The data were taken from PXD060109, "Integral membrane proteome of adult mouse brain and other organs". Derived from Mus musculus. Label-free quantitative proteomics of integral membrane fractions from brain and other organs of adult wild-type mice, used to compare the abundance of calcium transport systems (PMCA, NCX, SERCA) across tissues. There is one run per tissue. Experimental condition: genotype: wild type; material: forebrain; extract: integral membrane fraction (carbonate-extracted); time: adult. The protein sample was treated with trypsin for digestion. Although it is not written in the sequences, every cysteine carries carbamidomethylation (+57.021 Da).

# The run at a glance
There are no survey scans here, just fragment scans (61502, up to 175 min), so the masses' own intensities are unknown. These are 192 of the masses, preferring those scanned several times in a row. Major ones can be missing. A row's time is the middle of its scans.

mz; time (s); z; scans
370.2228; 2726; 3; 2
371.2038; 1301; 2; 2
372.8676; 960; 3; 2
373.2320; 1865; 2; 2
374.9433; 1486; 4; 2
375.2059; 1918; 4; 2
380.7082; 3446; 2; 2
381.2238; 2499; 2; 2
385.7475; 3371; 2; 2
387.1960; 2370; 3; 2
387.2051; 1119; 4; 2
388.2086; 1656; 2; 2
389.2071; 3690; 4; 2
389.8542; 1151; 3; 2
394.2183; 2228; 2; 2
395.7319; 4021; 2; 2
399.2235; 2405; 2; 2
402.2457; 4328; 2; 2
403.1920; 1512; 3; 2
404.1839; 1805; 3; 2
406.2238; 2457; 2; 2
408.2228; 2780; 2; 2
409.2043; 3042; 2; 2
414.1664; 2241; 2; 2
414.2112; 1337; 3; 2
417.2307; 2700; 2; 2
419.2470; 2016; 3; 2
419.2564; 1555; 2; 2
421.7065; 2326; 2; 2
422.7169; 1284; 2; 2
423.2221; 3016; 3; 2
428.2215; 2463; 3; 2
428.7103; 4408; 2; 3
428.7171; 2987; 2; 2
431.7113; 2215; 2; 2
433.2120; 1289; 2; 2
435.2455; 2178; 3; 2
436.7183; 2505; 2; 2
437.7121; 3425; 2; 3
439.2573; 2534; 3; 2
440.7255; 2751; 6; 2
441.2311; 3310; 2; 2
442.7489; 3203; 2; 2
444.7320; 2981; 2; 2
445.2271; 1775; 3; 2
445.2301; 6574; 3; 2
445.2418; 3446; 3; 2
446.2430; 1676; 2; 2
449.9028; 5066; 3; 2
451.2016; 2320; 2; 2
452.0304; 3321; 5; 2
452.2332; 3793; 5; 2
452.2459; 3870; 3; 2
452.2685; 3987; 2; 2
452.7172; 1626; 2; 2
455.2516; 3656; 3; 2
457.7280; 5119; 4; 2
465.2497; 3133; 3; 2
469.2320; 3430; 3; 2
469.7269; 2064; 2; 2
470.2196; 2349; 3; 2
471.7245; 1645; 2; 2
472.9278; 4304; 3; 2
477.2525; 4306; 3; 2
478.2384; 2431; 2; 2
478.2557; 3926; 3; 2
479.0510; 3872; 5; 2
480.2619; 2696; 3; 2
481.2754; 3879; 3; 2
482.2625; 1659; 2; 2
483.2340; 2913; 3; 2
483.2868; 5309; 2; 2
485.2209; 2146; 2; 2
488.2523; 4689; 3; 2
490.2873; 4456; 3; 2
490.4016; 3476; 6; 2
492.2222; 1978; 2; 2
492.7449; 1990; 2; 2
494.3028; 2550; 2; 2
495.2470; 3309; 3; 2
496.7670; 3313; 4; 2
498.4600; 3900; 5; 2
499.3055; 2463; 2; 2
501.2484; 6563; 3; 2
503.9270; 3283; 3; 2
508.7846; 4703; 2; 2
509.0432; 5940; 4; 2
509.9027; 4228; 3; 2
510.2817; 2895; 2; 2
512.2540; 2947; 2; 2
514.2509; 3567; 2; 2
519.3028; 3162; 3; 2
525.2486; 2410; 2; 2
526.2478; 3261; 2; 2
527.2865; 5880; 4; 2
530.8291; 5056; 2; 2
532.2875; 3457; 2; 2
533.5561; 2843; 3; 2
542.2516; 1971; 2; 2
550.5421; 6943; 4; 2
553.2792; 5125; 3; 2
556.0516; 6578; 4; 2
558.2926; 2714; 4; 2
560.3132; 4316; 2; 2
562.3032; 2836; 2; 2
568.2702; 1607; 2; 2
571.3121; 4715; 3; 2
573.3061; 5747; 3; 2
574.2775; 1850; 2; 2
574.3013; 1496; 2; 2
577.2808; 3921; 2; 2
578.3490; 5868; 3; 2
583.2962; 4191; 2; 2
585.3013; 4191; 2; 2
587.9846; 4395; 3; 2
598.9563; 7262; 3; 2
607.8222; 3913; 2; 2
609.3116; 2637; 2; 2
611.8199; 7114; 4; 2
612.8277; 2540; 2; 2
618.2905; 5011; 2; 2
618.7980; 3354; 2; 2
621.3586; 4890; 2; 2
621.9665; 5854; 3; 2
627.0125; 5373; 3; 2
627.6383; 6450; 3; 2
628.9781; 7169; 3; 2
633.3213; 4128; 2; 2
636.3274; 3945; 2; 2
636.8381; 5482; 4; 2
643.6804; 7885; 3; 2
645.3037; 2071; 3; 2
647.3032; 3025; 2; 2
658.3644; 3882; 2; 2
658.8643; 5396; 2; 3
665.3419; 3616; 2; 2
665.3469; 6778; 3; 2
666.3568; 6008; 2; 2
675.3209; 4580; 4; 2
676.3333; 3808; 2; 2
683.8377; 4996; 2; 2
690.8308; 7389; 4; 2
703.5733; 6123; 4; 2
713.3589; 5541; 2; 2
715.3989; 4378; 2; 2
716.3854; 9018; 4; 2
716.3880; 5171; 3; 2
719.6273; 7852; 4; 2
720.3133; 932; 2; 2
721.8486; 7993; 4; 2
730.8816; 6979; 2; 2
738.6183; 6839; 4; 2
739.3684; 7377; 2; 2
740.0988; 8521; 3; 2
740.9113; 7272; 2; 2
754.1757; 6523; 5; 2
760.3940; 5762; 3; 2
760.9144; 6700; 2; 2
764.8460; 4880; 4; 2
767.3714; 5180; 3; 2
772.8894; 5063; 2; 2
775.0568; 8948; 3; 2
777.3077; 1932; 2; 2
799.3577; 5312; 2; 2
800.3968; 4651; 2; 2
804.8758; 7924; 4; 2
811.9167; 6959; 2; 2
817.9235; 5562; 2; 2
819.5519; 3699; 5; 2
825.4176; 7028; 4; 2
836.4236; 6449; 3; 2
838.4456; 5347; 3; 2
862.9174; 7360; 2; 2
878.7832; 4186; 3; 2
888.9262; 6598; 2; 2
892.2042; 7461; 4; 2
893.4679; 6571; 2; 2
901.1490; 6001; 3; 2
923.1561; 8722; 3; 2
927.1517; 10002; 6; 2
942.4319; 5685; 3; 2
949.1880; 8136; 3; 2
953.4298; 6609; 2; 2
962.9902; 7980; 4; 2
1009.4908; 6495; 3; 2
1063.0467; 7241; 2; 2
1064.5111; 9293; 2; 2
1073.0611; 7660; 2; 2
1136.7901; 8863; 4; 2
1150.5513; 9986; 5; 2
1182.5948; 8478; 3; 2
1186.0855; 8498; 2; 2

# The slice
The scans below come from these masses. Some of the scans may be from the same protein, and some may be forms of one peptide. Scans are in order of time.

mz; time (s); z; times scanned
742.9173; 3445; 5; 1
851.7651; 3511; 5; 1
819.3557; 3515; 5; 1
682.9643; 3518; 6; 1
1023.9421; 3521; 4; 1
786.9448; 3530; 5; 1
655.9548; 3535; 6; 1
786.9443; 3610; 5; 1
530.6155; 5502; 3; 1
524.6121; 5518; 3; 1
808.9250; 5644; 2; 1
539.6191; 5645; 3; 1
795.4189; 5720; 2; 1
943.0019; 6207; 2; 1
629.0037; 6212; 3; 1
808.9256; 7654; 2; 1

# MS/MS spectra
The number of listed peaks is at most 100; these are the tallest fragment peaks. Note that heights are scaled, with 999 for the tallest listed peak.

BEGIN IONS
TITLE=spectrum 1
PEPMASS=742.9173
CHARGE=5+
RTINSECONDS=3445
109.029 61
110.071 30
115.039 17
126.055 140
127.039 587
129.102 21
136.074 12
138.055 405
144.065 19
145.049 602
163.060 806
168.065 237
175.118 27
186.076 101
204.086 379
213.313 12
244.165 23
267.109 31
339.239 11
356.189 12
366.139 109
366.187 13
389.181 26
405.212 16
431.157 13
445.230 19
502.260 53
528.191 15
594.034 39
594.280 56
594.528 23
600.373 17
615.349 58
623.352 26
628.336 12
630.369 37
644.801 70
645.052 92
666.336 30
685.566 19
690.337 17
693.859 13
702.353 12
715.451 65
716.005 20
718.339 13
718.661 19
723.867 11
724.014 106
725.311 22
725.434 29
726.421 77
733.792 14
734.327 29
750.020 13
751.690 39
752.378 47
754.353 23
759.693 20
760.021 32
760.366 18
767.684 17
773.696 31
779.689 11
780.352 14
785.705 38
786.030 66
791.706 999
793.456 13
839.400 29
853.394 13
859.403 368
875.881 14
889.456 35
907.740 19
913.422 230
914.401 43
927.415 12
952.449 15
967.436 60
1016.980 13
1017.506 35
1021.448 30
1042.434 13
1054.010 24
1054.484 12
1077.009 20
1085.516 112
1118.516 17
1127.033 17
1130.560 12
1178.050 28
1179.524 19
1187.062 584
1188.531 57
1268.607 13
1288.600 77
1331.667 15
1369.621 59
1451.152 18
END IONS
ID: HEN[Glycan:HexNAc2Hex7]NTKDNSIQHEFSLTR (confidence 0.90)
Fragment matches:
ion	m/z
Y1 3+	791.706
Y1 2+	1187.062
oxonium HexNAc fragment	138.055
oxonium HexNAc	204.086
Y2 3+	859.403
oxonium HexNAc-2H2O	168.065
Y3 3+	913.422
Y0 2+	1085.516
oxonium HexHexNAc	366.139
Y0 3+	724.014
oxonium HexNAc-H2O	186.076
Y2 4+ isotope	645.052
Y2 2+	1288.600
Y2 4+	644.801
Y4 3+	967.436
Y3 2+	1369.621
Y1 4+ isotope	594.280
Y1 4+	594.034
y7	889.456
y8	1017.506
b2	267.109
Y5 3+	1021.448
immonium H	110.071
y11 2+	666.336
y1	175.118
y5	623.352
Y1 4+ 2nd isotope	594.528
y7 2+	445.230
oxonium HexNAc fragment	144.065
oxonium Hex2HexNAc	528.191
y16 2+	952.449
y11	1331.667
y17 2+	1016.980
y12 2+	723.867

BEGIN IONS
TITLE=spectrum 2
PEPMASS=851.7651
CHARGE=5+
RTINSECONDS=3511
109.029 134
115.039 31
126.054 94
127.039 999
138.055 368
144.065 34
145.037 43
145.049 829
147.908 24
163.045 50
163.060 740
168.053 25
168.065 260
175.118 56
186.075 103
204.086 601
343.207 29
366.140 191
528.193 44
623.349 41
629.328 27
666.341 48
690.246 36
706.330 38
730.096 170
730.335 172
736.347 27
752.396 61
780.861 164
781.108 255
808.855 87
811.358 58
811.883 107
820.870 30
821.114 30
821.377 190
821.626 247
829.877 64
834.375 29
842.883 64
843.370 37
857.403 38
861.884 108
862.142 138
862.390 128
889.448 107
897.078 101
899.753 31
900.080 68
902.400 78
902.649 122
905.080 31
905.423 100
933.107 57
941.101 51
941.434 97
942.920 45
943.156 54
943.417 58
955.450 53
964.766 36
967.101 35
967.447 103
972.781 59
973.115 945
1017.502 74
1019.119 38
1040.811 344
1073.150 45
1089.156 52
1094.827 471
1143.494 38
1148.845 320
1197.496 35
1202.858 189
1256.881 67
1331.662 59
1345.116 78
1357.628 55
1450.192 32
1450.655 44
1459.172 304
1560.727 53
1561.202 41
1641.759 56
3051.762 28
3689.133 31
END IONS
ID: LDCRHEN[Glycan:HexNAc2Hex7]NTKDNSIQHEFSLTR (confidence 0.90)
Fragment matches:
ion	m/z
Y1 3+	973.115
oxonium HexNAc	204.086
Y3 3+	1094.827
oxonium HexNAc fragment	138.055
Y2 3+	1040.811
Y4 3+	1148.845
Y1 2+	1459.172
oxonium HexNAc-2H2O	168.065
Y2 4+ isotope	781.108
Y3 4+ isotope	821.626
oxonium HexHexNAc	366.140
Y3 4+	821.377
Y5 3+	1202.858
Y1 4+	730.096
Y2 4+	780.861
Y4 4+ isotope	862.142
Y4 4+ 2nd isotope	862.390
Y5 4+ isotope	902.649
Y4 4+	861.884
y7	889.448
oxonium HexNAc-H2O	186.075
Y0 3+	905.423
Y5 4+	902.400
y8	1017.502
y6	752.396
y11	1331.662
b6	811.358
Y3 2+	1641.759
y1	175.118
Y0 2+	1357.628
Y2 2+	1560.727
y11 2+	666.341
oxonium Hex2HexNAc	528.193
y5	623.349
oxonium HexNAc fragment	144.065

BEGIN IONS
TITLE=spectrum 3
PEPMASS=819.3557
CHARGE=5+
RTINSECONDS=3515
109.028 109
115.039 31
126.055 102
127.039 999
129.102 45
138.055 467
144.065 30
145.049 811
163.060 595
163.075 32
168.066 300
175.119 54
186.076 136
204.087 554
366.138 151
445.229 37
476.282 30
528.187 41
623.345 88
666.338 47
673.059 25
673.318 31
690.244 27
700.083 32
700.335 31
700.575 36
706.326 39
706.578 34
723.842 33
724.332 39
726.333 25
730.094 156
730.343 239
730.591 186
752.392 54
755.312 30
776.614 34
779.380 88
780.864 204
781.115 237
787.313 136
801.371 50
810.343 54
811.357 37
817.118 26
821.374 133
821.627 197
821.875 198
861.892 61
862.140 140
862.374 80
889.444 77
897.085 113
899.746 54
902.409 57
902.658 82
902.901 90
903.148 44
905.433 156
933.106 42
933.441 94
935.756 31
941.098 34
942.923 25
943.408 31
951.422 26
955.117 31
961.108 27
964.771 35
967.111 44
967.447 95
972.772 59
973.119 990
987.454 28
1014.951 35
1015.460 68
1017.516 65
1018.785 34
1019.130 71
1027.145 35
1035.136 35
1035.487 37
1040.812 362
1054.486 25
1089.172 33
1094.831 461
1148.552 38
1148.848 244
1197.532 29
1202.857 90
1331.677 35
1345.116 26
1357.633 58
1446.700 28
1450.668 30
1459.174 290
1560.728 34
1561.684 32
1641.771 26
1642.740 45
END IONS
ID: LDCRHEN[Glycan:HexNAc2Hex6]NTKDNSIQHEFSLTR (confidence 0.90)
Fragment matches:
ion	m/z
Y1 3+	973.119
oxonium HexNAc	204.087
oxonium HexNAc fragment	138.055
Y3 3+	1094.831
Y2 3+	1040.812
oxonium HexNAc-2H2O	168.066
Y1 2+	1459.174
Y4 3+	1148.848
Y1 4+ isotope	730.343
Y2 4+ isotope	781.115
Y2 4+	780.864
Y3 4+ 2nd isotope	821.875
Y3 4+ isotope	821.627
Y1 4+ 2nd isotope	730.591
Y0 3+	905.433
Y1 4+	730.094
oxonium HexHexNAc	366.138
Y4 4+ isotope	862.140
oxonium HexNAc-H2O	186.076
Y3 4+	821.374
Y5 3+	1202.857
Y5 4+ 2nd isotope	902.901
y13-NH3 2+	779.380
y5	623.345
Y5 4+ isotope	902.658
y7	889.444
y8	1017.516
Y4 4+	861.892
Y0 2+	1357.633
Y5 4+	902.409
y1	175.119
y6	752.392
y11 2+	666.338
Y5 4+ 3rd isotope	903.148
oxonium Hex2HexNAc	528.187
b6	811.357
y7 2+	445.229
y11	1331.677
Y2 2+	1560.728
y12 2+	723.842
oxonium HexNAc fragment	144.065
y4	476.282
y12	1446.700
Y3 2+	1641.771

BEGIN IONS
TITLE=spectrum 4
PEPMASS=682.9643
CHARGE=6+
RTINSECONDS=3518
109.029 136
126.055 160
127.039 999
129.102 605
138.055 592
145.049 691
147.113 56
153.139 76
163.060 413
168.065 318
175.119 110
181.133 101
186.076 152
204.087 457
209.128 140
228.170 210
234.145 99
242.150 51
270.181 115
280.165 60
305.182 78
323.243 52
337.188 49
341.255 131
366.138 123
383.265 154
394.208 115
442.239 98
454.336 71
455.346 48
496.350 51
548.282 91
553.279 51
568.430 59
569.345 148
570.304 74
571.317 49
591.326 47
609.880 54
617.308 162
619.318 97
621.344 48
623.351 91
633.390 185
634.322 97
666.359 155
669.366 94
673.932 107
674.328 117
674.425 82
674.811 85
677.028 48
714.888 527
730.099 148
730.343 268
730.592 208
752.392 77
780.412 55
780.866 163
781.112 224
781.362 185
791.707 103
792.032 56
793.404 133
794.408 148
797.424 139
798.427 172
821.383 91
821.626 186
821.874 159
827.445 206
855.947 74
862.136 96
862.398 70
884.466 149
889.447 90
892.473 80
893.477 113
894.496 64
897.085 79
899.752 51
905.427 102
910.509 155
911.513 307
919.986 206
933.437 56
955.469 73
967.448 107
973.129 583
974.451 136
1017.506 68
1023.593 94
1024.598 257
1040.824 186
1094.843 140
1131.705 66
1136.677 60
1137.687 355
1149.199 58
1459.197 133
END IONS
ID: LDCRHEN[Glycan:HexNAc2Hex6]NTKDNSIQHEFSLTR (confidence 0.90)
Fragment matches:
ion	m/z
oxonium HexNAc fragment	138.055
Y1 3+	973.129
oxonium HexNAc	204.087
oxonium HexNAc-2H2O	168.065
Y1 4+ isotope	730.343
Y2 4+ isotope	781.112
Y1 4+ 2nd isotope	730.592
Y2 3+	1040.824
Y2 4+ 2nd isotope	781.362
Y2 4+	780.866
oxonium HexNAc-H2O	186.076
Y1 4+	730.099
Y3 3+	1094.843
Y1 2+	1459.197
oxonium HexHexNAc	366.138
y1	175.119
Y0 3+	905.427
Y3 4+	821.383
y5	623.351
y7	889.447
y6	752.392
y8	1017.506

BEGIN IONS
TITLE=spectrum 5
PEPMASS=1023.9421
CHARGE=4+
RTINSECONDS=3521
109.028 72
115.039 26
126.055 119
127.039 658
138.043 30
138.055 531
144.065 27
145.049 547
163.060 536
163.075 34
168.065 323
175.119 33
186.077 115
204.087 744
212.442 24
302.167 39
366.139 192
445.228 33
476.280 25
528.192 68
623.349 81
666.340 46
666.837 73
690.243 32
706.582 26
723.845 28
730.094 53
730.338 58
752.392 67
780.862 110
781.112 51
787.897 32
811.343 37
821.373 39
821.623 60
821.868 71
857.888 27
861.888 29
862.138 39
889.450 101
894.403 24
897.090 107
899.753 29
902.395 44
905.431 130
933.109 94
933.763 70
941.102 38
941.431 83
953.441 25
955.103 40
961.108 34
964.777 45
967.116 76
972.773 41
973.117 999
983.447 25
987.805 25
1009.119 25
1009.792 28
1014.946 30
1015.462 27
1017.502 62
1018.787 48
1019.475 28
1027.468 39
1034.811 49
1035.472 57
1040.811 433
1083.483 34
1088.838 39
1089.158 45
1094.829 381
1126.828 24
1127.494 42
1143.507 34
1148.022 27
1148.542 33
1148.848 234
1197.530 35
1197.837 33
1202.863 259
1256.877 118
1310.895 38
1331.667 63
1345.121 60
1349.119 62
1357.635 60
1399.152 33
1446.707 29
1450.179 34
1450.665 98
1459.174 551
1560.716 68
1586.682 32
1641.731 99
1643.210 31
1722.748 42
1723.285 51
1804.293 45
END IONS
ID: LDCRHEN[Glycan:HexNAc2Hex6]NTKDNSIQHEFSLTR (confidence 0.90)
Fragment matches:
ion	m/z
Y1 3+	973.117
oxonium HexNAc	204.087
Y1 2+	1459.174
oxonium HexNAc fragment	138.055
Y2 3+	1040.811
Y3 3+	1094.829
oxonium HexNAc-2H2O	168.065
Y5 3+	1202.863
Y4 3+	1148.848
oxonium HexHexNAc	366.139
Y0 3+	905.431
oxonium HexNAc-H2O	186.077
Y2 4+	780.862
y7	889.450
Y3 2+	1641.731
y5	623.349
y11 2+ isotope	666.837
Y3 4+ 2nd isotope	821.868
Y2 2+	1560.716
oxonium Hex2HexNAc	528.192
y6	752.392
y11	1331.667
y8	1017.502
Y3 4+ isotope	821.623
Y0 2+	1357.635
Y1 4+ isotope	730.338
Y1 4+	730.094
Y2 4+ isotope	781.112
y11 2+	666.340
Y5 4+	902.395
Y4 2+	1722.748
Y4 4+ isotope	862.138
Y3 4+	821.373
b6	811.343
y1	175.119
y7 2+	445.228
y13 2+	787.897
Y4 4+	861.888
y12	1446.707
y12 2+	723.845
oxonium HexNAc fragment	144.065
y4	476.280

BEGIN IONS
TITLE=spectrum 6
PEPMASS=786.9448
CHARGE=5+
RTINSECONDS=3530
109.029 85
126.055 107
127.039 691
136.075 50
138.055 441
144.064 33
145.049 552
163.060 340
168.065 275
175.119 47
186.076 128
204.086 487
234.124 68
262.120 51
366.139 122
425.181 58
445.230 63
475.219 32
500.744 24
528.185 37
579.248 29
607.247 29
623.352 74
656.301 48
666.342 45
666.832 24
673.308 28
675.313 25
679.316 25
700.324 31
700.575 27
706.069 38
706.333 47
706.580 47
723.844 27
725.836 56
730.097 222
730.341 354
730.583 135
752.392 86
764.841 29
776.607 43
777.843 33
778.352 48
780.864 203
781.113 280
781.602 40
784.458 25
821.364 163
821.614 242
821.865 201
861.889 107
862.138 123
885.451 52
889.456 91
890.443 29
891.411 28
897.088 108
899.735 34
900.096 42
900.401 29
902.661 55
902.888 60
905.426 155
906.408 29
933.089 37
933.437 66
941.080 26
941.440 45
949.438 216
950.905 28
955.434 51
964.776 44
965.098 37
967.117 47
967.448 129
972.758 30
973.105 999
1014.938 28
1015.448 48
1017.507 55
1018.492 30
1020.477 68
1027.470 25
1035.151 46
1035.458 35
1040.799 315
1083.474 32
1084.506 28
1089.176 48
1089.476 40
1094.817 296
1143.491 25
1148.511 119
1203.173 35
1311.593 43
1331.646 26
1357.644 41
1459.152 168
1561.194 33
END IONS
ID: LDCRHEN[Glycan:HexNAc2Hex5]NTKDNSIQHEFSLTR (confidence 0.90)
Fragment matches:
ion	m/z
Y1 3+	973.105
oxonium HexNAc	204.086
oxonium HexNAc fragment	138.055
Y2 3+	1040.799
Y3 3+	1094.817
Y2 4+ isotope	781.113
oxonium HexNAc-2H2O	168.065
Y3 4+ isotope	821.614
Y1 4+	730.097
Y2 4+	780.864
Y3 4+ 2nd isotope	821.865
Y1 2+	1459.152
Y3 4+	821.364
Y0 3+	905.426
oxonium HexNAc-H2O	186.076
Y4 4+ isotope	862.138
oxonium HexHexNAc	366.139
Y4 4+	861.889
y7	889.456
y6	752.392
y5	623.352
y7 2+	445.230
y8	1017.507
y1	175.119
y11 2+	666.342
Y0 2+	1357.644
oxonium Hex2HexNAc	528.185
oxonium HexNAc fragment	144.064
y12 2+	723.844
y11	1331.646
Y0 4+	679.316
y8-NH3 2+	500.744

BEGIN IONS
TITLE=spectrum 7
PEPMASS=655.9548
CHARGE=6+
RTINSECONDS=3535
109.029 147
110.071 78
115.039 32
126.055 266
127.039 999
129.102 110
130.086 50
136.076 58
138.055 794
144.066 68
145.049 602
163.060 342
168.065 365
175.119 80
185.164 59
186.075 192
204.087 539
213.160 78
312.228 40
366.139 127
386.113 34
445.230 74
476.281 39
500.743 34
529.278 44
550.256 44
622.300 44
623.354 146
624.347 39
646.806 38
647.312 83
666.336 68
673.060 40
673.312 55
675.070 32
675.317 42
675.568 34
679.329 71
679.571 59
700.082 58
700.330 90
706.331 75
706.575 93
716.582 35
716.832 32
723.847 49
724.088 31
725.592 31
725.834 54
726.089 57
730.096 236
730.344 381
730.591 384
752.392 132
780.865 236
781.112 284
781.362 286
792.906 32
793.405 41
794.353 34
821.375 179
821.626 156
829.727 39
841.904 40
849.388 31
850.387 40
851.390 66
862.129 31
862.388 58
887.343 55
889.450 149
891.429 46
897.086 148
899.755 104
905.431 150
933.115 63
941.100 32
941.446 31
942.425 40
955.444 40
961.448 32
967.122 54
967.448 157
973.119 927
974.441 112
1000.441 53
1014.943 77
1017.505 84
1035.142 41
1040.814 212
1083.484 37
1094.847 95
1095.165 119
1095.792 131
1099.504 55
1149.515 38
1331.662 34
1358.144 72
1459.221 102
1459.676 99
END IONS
ID: LDCRHEN[Glycan:HexNAc2Hex5]NTKDNSIQHEFSLTR (confidence 0.90)
Fragment matches:
ion	m/z
Y1 3+	973.119
oxonium HexNAc fragment	138.055
oxonium HexNAc	204.087
Y1 4+ 2nd isotope	730.591
Y1 4+ isotope	730.344
oxonium HexNAc-2H2O	168.065
Y2 4+ 2nd isotope	781.362
Y2 4+ isotope	781.112
Y2 4+	780.865
Y1 4+	730.096
Y2 3+	1040.814
oxonium HexNAc-H2O	186.075
Y3 4+	821.375
Y3 4+ isotope	821.626
Y0 3+	905.431
y7	889.450
y5	623.354
y6	752.392
oxonium HexHexNAc	366.139
Y3 3+	1094.847
y8	1017.505
y1	175.119
immonium H	110.071
y7 2+	445.230
Y0 4+	679.329
y11 2+	666.336
oxonium HexNAc fragment	144.066
y12 2+	723.847
y4	476.281
y11	1331.662
y8-NH3 2+	500.743
b14 2+	849.388

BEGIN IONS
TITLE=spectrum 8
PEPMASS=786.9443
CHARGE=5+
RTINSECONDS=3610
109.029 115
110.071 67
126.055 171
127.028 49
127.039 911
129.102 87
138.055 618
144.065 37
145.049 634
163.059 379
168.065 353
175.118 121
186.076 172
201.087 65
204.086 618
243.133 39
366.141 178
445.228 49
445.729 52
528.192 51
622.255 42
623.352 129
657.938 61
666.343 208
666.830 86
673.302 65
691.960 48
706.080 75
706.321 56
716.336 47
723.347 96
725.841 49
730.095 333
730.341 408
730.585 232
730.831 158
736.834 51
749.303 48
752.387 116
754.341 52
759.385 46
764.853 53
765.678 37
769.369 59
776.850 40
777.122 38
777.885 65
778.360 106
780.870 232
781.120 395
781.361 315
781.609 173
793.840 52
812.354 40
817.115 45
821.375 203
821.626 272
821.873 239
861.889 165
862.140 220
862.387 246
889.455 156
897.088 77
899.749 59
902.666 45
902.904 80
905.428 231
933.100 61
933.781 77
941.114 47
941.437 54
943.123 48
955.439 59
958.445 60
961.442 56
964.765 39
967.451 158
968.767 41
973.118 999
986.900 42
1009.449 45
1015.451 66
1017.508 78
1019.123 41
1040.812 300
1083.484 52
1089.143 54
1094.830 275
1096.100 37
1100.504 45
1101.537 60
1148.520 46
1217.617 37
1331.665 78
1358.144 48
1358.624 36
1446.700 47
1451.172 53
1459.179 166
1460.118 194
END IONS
ID: LDCRHEN[Glycan:HexNAc2Hex5]NTKDNSIQHEFSLTR (confidence 0.90)
Fragment matches:
ion	m/z
Y1 3+	973.118
oxonium HexNAc fragment	138.055
oxonium HexNAc	204.086
Y1 4+ isotope	730.341
Y2 4+ isotope	781.120
oxonium HexNAc-2H2O	168.065
Y1 4+	730.095
Y2 3+	1040.812
Y3 3+	1094.830
Y3 4+ isotope	821.626
Y4 4+ 2nd isotope	862.387
Y3 4+ 2nd isotope	821.873
Y2 4+	780.870
Y1 4+ 2nd isotope	730.585
Y0 3+	905.428
Y4 4+ isotope	862.140
y11 2+	666.343
Y3 4+	821.375
oxonium HexHexNAc	366.141
oxonium HexNAc-H2O	186.076
Y1 2+	1459.179
Y4 4+	861.889
Y1 4+ 3rd isotope	730.831
y7	889.455
y5	623.352
y1	175.118
y6	752.387
y11	1331.665
y8	1017.508
immonium H	110.071
y7 2+ isotope	445.729
oxonium Hex2HexNAc	528.192
y7 2+	445.228
y12	1446.700
oxonium HexNAc fragment	144.065
y10	1217.617

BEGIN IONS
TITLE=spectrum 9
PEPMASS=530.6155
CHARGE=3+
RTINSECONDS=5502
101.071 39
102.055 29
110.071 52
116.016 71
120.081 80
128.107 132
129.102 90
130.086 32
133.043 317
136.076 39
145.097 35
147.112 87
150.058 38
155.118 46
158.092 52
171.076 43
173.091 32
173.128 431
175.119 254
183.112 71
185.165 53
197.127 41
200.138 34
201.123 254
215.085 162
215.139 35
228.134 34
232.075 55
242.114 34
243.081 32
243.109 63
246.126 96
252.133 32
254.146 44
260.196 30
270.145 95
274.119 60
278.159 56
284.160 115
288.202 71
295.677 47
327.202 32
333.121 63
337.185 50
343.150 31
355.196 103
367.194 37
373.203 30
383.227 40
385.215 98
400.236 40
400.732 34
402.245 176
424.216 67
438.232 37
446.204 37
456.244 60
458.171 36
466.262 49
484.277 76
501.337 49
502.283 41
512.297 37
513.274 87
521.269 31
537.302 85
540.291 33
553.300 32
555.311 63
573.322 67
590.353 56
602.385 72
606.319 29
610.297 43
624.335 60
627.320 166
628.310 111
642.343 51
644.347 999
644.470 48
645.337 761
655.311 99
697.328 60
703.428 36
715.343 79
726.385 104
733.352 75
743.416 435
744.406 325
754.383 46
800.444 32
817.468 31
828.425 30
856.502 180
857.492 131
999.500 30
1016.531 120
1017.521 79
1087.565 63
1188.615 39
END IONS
ID: VTSLTACLVNQNLR with an M+1 precursor (confidence 0.80); else VTSLTACLVN[Deamidated]QNLR (confidence 0.05)
Fragment matches (first sequence):
ion	m/z
y5	644.347
y6	743.416
a2	173.128
immonium C(cam)	133.043
y1	175.119
b2	201.123
y7	856.502
y3	402.245
y5-NH3	627.320
y8	1016.531
y6-NH3	726.385
y3-NH3	385.215
internal CL-CO	246.126
b3-H2O	270.145
y4-NH3	513.274
b7-H2O	715.343
b5-H2O	484.277
b7	733.352
y2	288.202
b2-H2O	183.112
b6	573.322
internal TAC	333.121
b6-H2O	555.311
y9	1087.565
internal NQ	243.109
internal CL	274.119
internal AC	232.075
y1-NH3	158.092
y11-H2O 2+	642.343
internal LT-H2O	197.127
b5	502.283
b4-H2O	383.227
y10	1188.615
immonium Q	101.071
y4-H2O	512.297
internal LTAC	446.204
internal TA-CO	145.097
internal LT	215.139
internal NL	228.134
internal NL-CO	200.138
internal LVN	327.202
internal TA	173.091
y8-NH3	999.500
b8-H2O	828.425

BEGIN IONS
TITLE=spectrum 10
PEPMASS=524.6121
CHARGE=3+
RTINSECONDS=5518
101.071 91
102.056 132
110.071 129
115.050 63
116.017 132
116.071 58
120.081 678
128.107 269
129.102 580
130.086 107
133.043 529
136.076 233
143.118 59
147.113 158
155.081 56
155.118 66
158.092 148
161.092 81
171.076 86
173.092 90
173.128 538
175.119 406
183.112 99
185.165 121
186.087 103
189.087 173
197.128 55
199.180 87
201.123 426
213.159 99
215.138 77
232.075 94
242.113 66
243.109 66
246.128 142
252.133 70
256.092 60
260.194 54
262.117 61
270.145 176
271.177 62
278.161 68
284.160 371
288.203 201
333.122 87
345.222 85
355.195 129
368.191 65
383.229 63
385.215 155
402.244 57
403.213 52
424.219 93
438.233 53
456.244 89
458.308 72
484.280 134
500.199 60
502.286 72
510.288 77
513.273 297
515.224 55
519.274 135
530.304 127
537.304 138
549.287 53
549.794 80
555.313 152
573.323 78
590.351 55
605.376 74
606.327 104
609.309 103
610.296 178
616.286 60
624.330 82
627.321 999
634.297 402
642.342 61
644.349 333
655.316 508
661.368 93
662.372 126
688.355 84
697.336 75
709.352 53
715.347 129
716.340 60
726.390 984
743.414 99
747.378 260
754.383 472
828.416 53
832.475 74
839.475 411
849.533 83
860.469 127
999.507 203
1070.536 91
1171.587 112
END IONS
ID: no peptide assigned

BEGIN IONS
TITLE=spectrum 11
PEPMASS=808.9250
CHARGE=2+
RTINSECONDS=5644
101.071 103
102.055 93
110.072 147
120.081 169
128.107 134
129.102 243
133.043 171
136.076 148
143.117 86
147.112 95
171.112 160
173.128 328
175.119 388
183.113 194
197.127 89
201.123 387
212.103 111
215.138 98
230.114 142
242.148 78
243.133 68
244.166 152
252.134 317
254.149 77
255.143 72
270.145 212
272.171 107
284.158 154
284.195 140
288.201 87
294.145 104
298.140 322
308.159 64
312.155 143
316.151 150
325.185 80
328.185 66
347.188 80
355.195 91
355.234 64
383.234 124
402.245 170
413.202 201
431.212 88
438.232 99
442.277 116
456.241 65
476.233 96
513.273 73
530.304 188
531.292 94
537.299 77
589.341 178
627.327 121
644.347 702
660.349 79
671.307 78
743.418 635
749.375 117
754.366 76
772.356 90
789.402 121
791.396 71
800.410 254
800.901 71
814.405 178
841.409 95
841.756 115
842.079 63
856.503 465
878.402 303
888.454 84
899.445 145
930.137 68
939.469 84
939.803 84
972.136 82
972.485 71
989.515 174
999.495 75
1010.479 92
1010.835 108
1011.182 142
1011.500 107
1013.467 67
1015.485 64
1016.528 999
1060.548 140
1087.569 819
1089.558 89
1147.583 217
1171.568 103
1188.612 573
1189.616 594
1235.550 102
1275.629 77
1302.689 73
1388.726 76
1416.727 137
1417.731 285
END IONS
ID: VTS[Formyl]LTACLVNQNLR (confidence 0.90)
Fragment matches:
ion	m/z
y8	1016.528
y9	1087.569
y5	644.347
y6	743.418
y10 isotope	1189.616
y10	1188.612
y7	856.503
y1	175.119
b2	201.123
a2	173.128
b3-H2O	298.140
prec-NH3 2+	800.410
b2-H2O	183.113
y4	530.304
immonium C(cam)	133.043
y3	402.245
b3	316.151
y12	1416.727
y5-NH3	627.327
immonium Q	101.071
internal LT	215.138
internal LT-H2O	197.127
internal TS[Formyl]LT	431.212
y2	288.201
y8-NH3	999.495
y4-NH3	513.273

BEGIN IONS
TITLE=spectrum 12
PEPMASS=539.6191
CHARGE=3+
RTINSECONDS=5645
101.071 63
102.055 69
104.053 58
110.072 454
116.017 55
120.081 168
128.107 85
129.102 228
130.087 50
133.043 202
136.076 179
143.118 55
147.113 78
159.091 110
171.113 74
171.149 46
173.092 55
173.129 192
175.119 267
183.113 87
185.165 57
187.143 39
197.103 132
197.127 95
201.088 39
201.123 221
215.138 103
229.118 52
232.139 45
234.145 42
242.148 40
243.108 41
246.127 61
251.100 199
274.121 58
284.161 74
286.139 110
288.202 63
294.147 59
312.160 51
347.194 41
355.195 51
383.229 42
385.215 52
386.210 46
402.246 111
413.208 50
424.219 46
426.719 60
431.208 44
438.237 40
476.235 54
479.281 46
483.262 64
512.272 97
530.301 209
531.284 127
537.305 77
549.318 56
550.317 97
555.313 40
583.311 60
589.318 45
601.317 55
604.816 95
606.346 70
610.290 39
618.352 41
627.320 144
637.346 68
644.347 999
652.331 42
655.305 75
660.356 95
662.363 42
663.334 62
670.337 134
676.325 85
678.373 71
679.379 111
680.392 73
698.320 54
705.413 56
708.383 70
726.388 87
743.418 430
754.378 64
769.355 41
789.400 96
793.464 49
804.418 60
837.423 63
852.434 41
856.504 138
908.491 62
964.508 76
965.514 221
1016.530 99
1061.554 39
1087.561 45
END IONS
The same neutral mass as scan 11, at another charge and at about the same time. A modification may sit on another residue here, which would move the fragments between the two sites. Shared peaks include that scan's y1, y2, y3, y4, y5, y6, y7 and y8.
ID: VTSLT[Formyl]ACLVNQNLR (confidence 0.65); else VTS[Formyl]LTACLVNQNLR (confidence 0.20); else another sequence or form (confidence 0.15)
These differ only in where the modification sits.
Fragment matches (first sequence):
ion	m/z
y5	644.347
y6	743.418
y1	175.119
b2	201.123
y4	530.301
immonium C(cam)	133.043
a2	173.129
y5-NH3	627.320
y7	856.504
y3	402.246
y8	1016.530
b5-H2O	512.272
y6-NH3	726.388
b2-H2O	183.113
y2	288.202
immonium Q	101.071
b6-H2O	583.311
b6	601.317
y3-NH3	385.215
b4-H2O	383.229

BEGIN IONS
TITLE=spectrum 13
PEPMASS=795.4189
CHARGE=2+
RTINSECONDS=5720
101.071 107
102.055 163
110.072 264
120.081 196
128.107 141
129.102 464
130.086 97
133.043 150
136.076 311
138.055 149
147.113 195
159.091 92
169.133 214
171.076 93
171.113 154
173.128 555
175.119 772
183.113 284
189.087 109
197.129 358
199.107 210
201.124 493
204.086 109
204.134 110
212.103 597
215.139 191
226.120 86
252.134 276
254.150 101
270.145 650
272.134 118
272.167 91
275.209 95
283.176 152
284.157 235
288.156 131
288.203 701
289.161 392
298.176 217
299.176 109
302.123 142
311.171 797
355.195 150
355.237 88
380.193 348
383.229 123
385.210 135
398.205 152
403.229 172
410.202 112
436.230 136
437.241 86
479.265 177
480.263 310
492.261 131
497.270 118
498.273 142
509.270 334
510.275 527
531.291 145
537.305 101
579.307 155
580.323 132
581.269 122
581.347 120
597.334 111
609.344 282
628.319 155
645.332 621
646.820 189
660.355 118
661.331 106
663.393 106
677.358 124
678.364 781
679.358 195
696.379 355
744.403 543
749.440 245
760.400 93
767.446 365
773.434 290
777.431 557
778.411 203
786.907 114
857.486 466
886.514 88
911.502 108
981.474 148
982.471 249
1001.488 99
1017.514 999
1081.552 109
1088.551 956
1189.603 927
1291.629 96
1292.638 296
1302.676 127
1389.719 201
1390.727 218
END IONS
Against scan 11, the neutral mass is about 27.01 Da lighter. Shared peaks include scan 11's b2, y1 and y2. Moved by the same mass: that scan's y12 to 1389.719.
ID: VTSLTACLVNQN[Deamidated]LR (confidence 0.98)
Fragment matches:
ion	m/z
y8	1017.514
y9	1088.551
y10	1189.603
y1	175.119
y2	288.203
b3-H2O	270.145
y5	645.332
a2	173.128
y6	744.403
b2	201.124
y7	857.486
b2-H2O	183.113
y12 isotope	1390.727
y12	1389.719
y3	403.229
immonium C(cam)	133.043
y4	531.291
b3	288.156
y11	1302.676
b4-H2O	383.229
prec-NH3 2+	786.907
immonium Q	101.071

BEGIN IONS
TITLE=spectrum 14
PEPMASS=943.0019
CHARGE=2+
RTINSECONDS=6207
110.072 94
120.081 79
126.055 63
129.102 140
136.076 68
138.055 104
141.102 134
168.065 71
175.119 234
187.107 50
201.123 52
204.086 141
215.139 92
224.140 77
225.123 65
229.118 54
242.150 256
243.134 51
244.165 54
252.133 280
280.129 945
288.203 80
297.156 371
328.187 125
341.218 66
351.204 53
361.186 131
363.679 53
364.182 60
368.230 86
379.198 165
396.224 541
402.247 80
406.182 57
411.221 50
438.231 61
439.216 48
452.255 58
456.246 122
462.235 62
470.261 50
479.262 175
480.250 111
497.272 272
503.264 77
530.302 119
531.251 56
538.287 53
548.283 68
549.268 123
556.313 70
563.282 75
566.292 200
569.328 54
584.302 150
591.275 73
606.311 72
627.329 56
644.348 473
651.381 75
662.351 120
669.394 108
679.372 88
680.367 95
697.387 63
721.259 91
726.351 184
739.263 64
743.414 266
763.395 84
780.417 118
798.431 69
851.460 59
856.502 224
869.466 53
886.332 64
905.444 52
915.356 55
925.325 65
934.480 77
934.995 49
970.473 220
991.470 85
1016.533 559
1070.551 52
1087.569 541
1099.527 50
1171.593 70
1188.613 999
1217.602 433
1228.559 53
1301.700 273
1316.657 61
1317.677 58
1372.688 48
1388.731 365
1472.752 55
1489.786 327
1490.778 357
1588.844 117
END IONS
ID: GQ[Ammonia-loss]KVTSLTACLVNQNLR (confidence 0.35); else another sequence or form (confidence 0.65)
Fragment matches:
ion	m/z
y10	1188.613
b3-NH3	280.129
y8	1016.533
b4	396.224
y9	1087.569
y5	644.348
b3	297.156
y12	1388.731
y13 isotope	1490.778
y13	1489.786
y11	1301.700
b5	497.272
y6	743.414
y1	175.119
y7	856.502
b6-H2O	566.292
b5-H2O	479.262
b4-NH3	379.198
b6	584.302
y4	530.302
b8-H2O	780.417
y14	1588.844
b5-NH3	480.250
a7	669.394
b7-NH3	680.367
internal LT	215.139
b7-H2O	679.372
a4	368.230
y3	402.247
y2	288.203
prec-NH3 2+	934.480
b11-NH3 2+	563.282
a6	556.313
y10-NH3	1171.593
b8	798.431
b7	697.387
b9-H2O	851.460
y13-NH3	1472.752
b9	869.466
internal VT	201.123
y9-NH3	1070.551

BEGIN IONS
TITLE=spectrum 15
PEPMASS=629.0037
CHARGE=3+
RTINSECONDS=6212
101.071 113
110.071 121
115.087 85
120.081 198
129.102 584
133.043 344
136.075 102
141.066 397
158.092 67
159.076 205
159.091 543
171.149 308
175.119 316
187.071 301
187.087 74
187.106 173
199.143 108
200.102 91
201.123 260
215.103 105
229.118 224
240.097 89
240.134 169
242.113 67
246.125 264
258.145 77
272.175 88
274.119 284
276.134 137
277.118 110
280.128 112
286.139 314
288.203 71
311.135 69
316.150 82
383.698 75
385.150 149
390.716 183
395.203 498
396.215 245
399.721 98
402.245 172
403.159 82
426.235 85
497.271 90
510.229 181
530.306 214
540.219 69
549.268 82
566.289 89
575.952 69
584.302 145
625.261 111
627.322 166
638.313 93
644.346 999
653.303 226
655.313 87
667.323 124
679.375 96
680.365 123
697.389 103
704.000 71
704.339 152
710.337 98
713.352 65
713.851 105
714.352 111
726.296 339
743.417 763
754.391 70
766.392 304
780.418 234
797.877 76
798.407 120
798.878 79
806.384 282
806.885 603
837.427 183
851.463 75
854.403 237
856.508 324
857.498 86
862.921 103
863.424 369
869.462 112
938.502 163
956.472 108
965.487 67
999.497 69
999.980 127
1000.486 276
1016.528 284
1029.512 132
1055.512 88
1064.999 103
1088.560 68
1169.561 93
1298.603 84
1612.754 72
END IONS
Relative to scan 11, the neutral mass is about 268.15 Da heavier. The peaks in common include scan 11's y1, y2, y3, y4, y5, y6, y7 and y8. Moved by the same mass: that scan's b3 to 584.302 (b6 here).
ID: GQ[Ammonia-loss]KVTSLTACLVNQNLR (confidence 0.70); else another sequence or form (confidence 0.30)
Fragment matches:
ion	m/z
y5	644.346
y6	743.417
a2	141.066
immonium C(cam)	133.043
y7	856.508
y1	175.119
y8	1016.528
b8-H2O	780.418
y4	530.306
b8-H2O 2+	390.716
y3	402.245
b5-H2O 2+	240.134
y5-NH3	627.322
b6	584.302
b10	1029.512
b7-NH3	680.365
immonium Q	101.071
b3-NH3	280.128
b9	869.462
b7	697.389
b8 2+	399.721
b7-H2O	679.375
b5	497.271
b6-H2O	566.289
b9-H2O 2+	426.235
b9-H2O	851.463
y2	288.203
y8-NH3	999.497
y1-NH3	158.092

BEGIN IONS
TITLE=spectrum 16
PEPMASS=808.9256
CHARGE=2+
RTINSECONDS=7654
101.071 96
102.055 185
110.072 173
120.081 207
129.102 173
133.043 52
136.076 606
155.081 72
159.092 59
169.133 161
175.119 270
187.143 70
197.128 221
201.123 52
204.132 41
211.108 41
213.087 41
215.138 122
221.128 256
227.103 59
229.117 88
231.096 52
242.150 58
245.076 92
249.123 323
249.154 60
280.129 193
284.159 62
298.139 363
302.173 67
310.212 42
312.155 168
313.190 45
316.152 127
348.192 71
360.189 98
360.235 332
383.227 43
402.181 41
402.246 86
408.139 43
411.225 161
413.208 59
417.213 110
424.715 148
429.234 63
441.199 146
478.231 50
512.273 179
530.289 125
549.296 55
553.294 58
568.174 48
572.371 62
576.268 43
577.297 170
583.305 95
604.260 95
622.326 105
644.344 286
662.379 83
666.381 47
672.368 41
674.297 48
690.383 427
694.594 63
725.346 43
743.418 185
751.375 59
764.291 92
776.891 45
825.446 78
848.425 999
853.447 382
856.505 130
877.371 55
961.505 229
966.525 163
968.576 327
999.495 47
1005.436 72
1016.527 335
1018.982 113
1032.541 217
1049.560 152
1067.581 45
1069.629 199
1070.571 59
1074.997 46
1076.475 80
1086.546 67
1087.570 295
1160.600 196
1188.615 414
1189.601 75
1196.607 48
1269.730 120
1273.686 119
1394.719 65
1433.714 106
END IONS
The same precursor as scan 11, but 34 min later. A modification may sit on another residue here, which would move the fragments between the two sites. The peaks in common include that scan's y1, y3, y5, y6, y7, y8, y9 and y10.
ID: [Formyl]-VTSLTACLVNQNLR (confidence 0.85); else another sequence or form (confidence 0.15)
Fragment matches:
ion	m/z
y10	1188.615
b3-H2O	298.139
y8	1016.527
y9	1087.570
y5	644.344
y1	175.119
y6	743.418
b5-H2O	512.273
b4-H2O	411.225
y7	856.505
b3	316.152
b5	530.289
immonium Q	101.071
b6-H2O	583.305
b2	229.117
y3	402.246
internal TSL	302.173
b4	429.234
internal TSL-H2O	284.159
immonium C(cam)	133.043
a2	201.123
y8-NH3	999.495
b2-H2O	211.108

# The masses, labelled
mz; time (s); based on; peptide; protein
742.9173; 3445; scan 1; HEN[Glycan:HexNAc2Hex7]NTKDNSIQHEFSLTR; Thy1
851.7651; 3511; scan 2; LDCRHEN[Glycan:HexNAc2Hex7]NTKDNSIQHEFSLTR; Thy1
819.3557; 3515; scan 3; LDCRHEN[Glycan:HexNAc2Hex6]NTKDNSIQHEFSLTR; Thy1
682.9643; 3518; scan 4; LDCRHEN[Glycan:HexNAc2Hex6]NTKDNSIQHEFSLTR; Thy1
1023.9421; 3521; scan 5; LDCRHEN[Glycan:HexNAc2Hex6]NTKDNSIQHEFSLTR; Thy1
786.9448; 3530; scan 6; LDCRHEN[Glycan:HexNAc2Hex5]NTKDNSIQHEFSLTR; Thy1
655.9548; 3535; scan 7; LDCRHEN[Glycan:HexNAc2Hex5]NTKDNSIQHEFSLTR; Thy1
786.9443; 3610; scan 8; LDCRHEN[Glycan:HexNAc2Hex5]NTKDNSIQHEFSLTR; Thy1
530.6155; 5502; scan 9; VTSLTACLVNQNLR with an M+1 precursor (modification uncertain); Thy1
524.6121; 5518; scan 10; unknown; -
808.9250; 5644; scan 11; VTS[Formyl]LTACLVNQNLR; Thy1
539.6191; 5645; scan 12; VTSLT[Formyl]ACLVNQNLR (site uncertain); Thy1
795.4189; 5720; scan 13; VTSLTACLVNQN[Deamidated]LR; Thy1
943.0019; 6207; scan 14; GQ[Ammonia-loss]KVTSLTACLVNQNLR (only a guess); Thy1, if the peptide is right
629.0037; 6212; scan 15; GQ[Ammonia-loss]KVTSLTACLVNQNLR (uncertain); Thy1, if the peptide is right
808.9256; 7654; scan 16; [Formyl]-VTSLTACLVNQNLR; Thy1

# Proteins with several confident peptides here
- Scans 1, 2, 3, 4, 5, 6, 7, 8, 9, 11, 12, 13 and 16: 3 peptides of Thy-1 membrane glycoprotein (Thy1, P01831). These scans cover residues 22-57 of its 162 residues. Scans 14 and 15 may belong here too.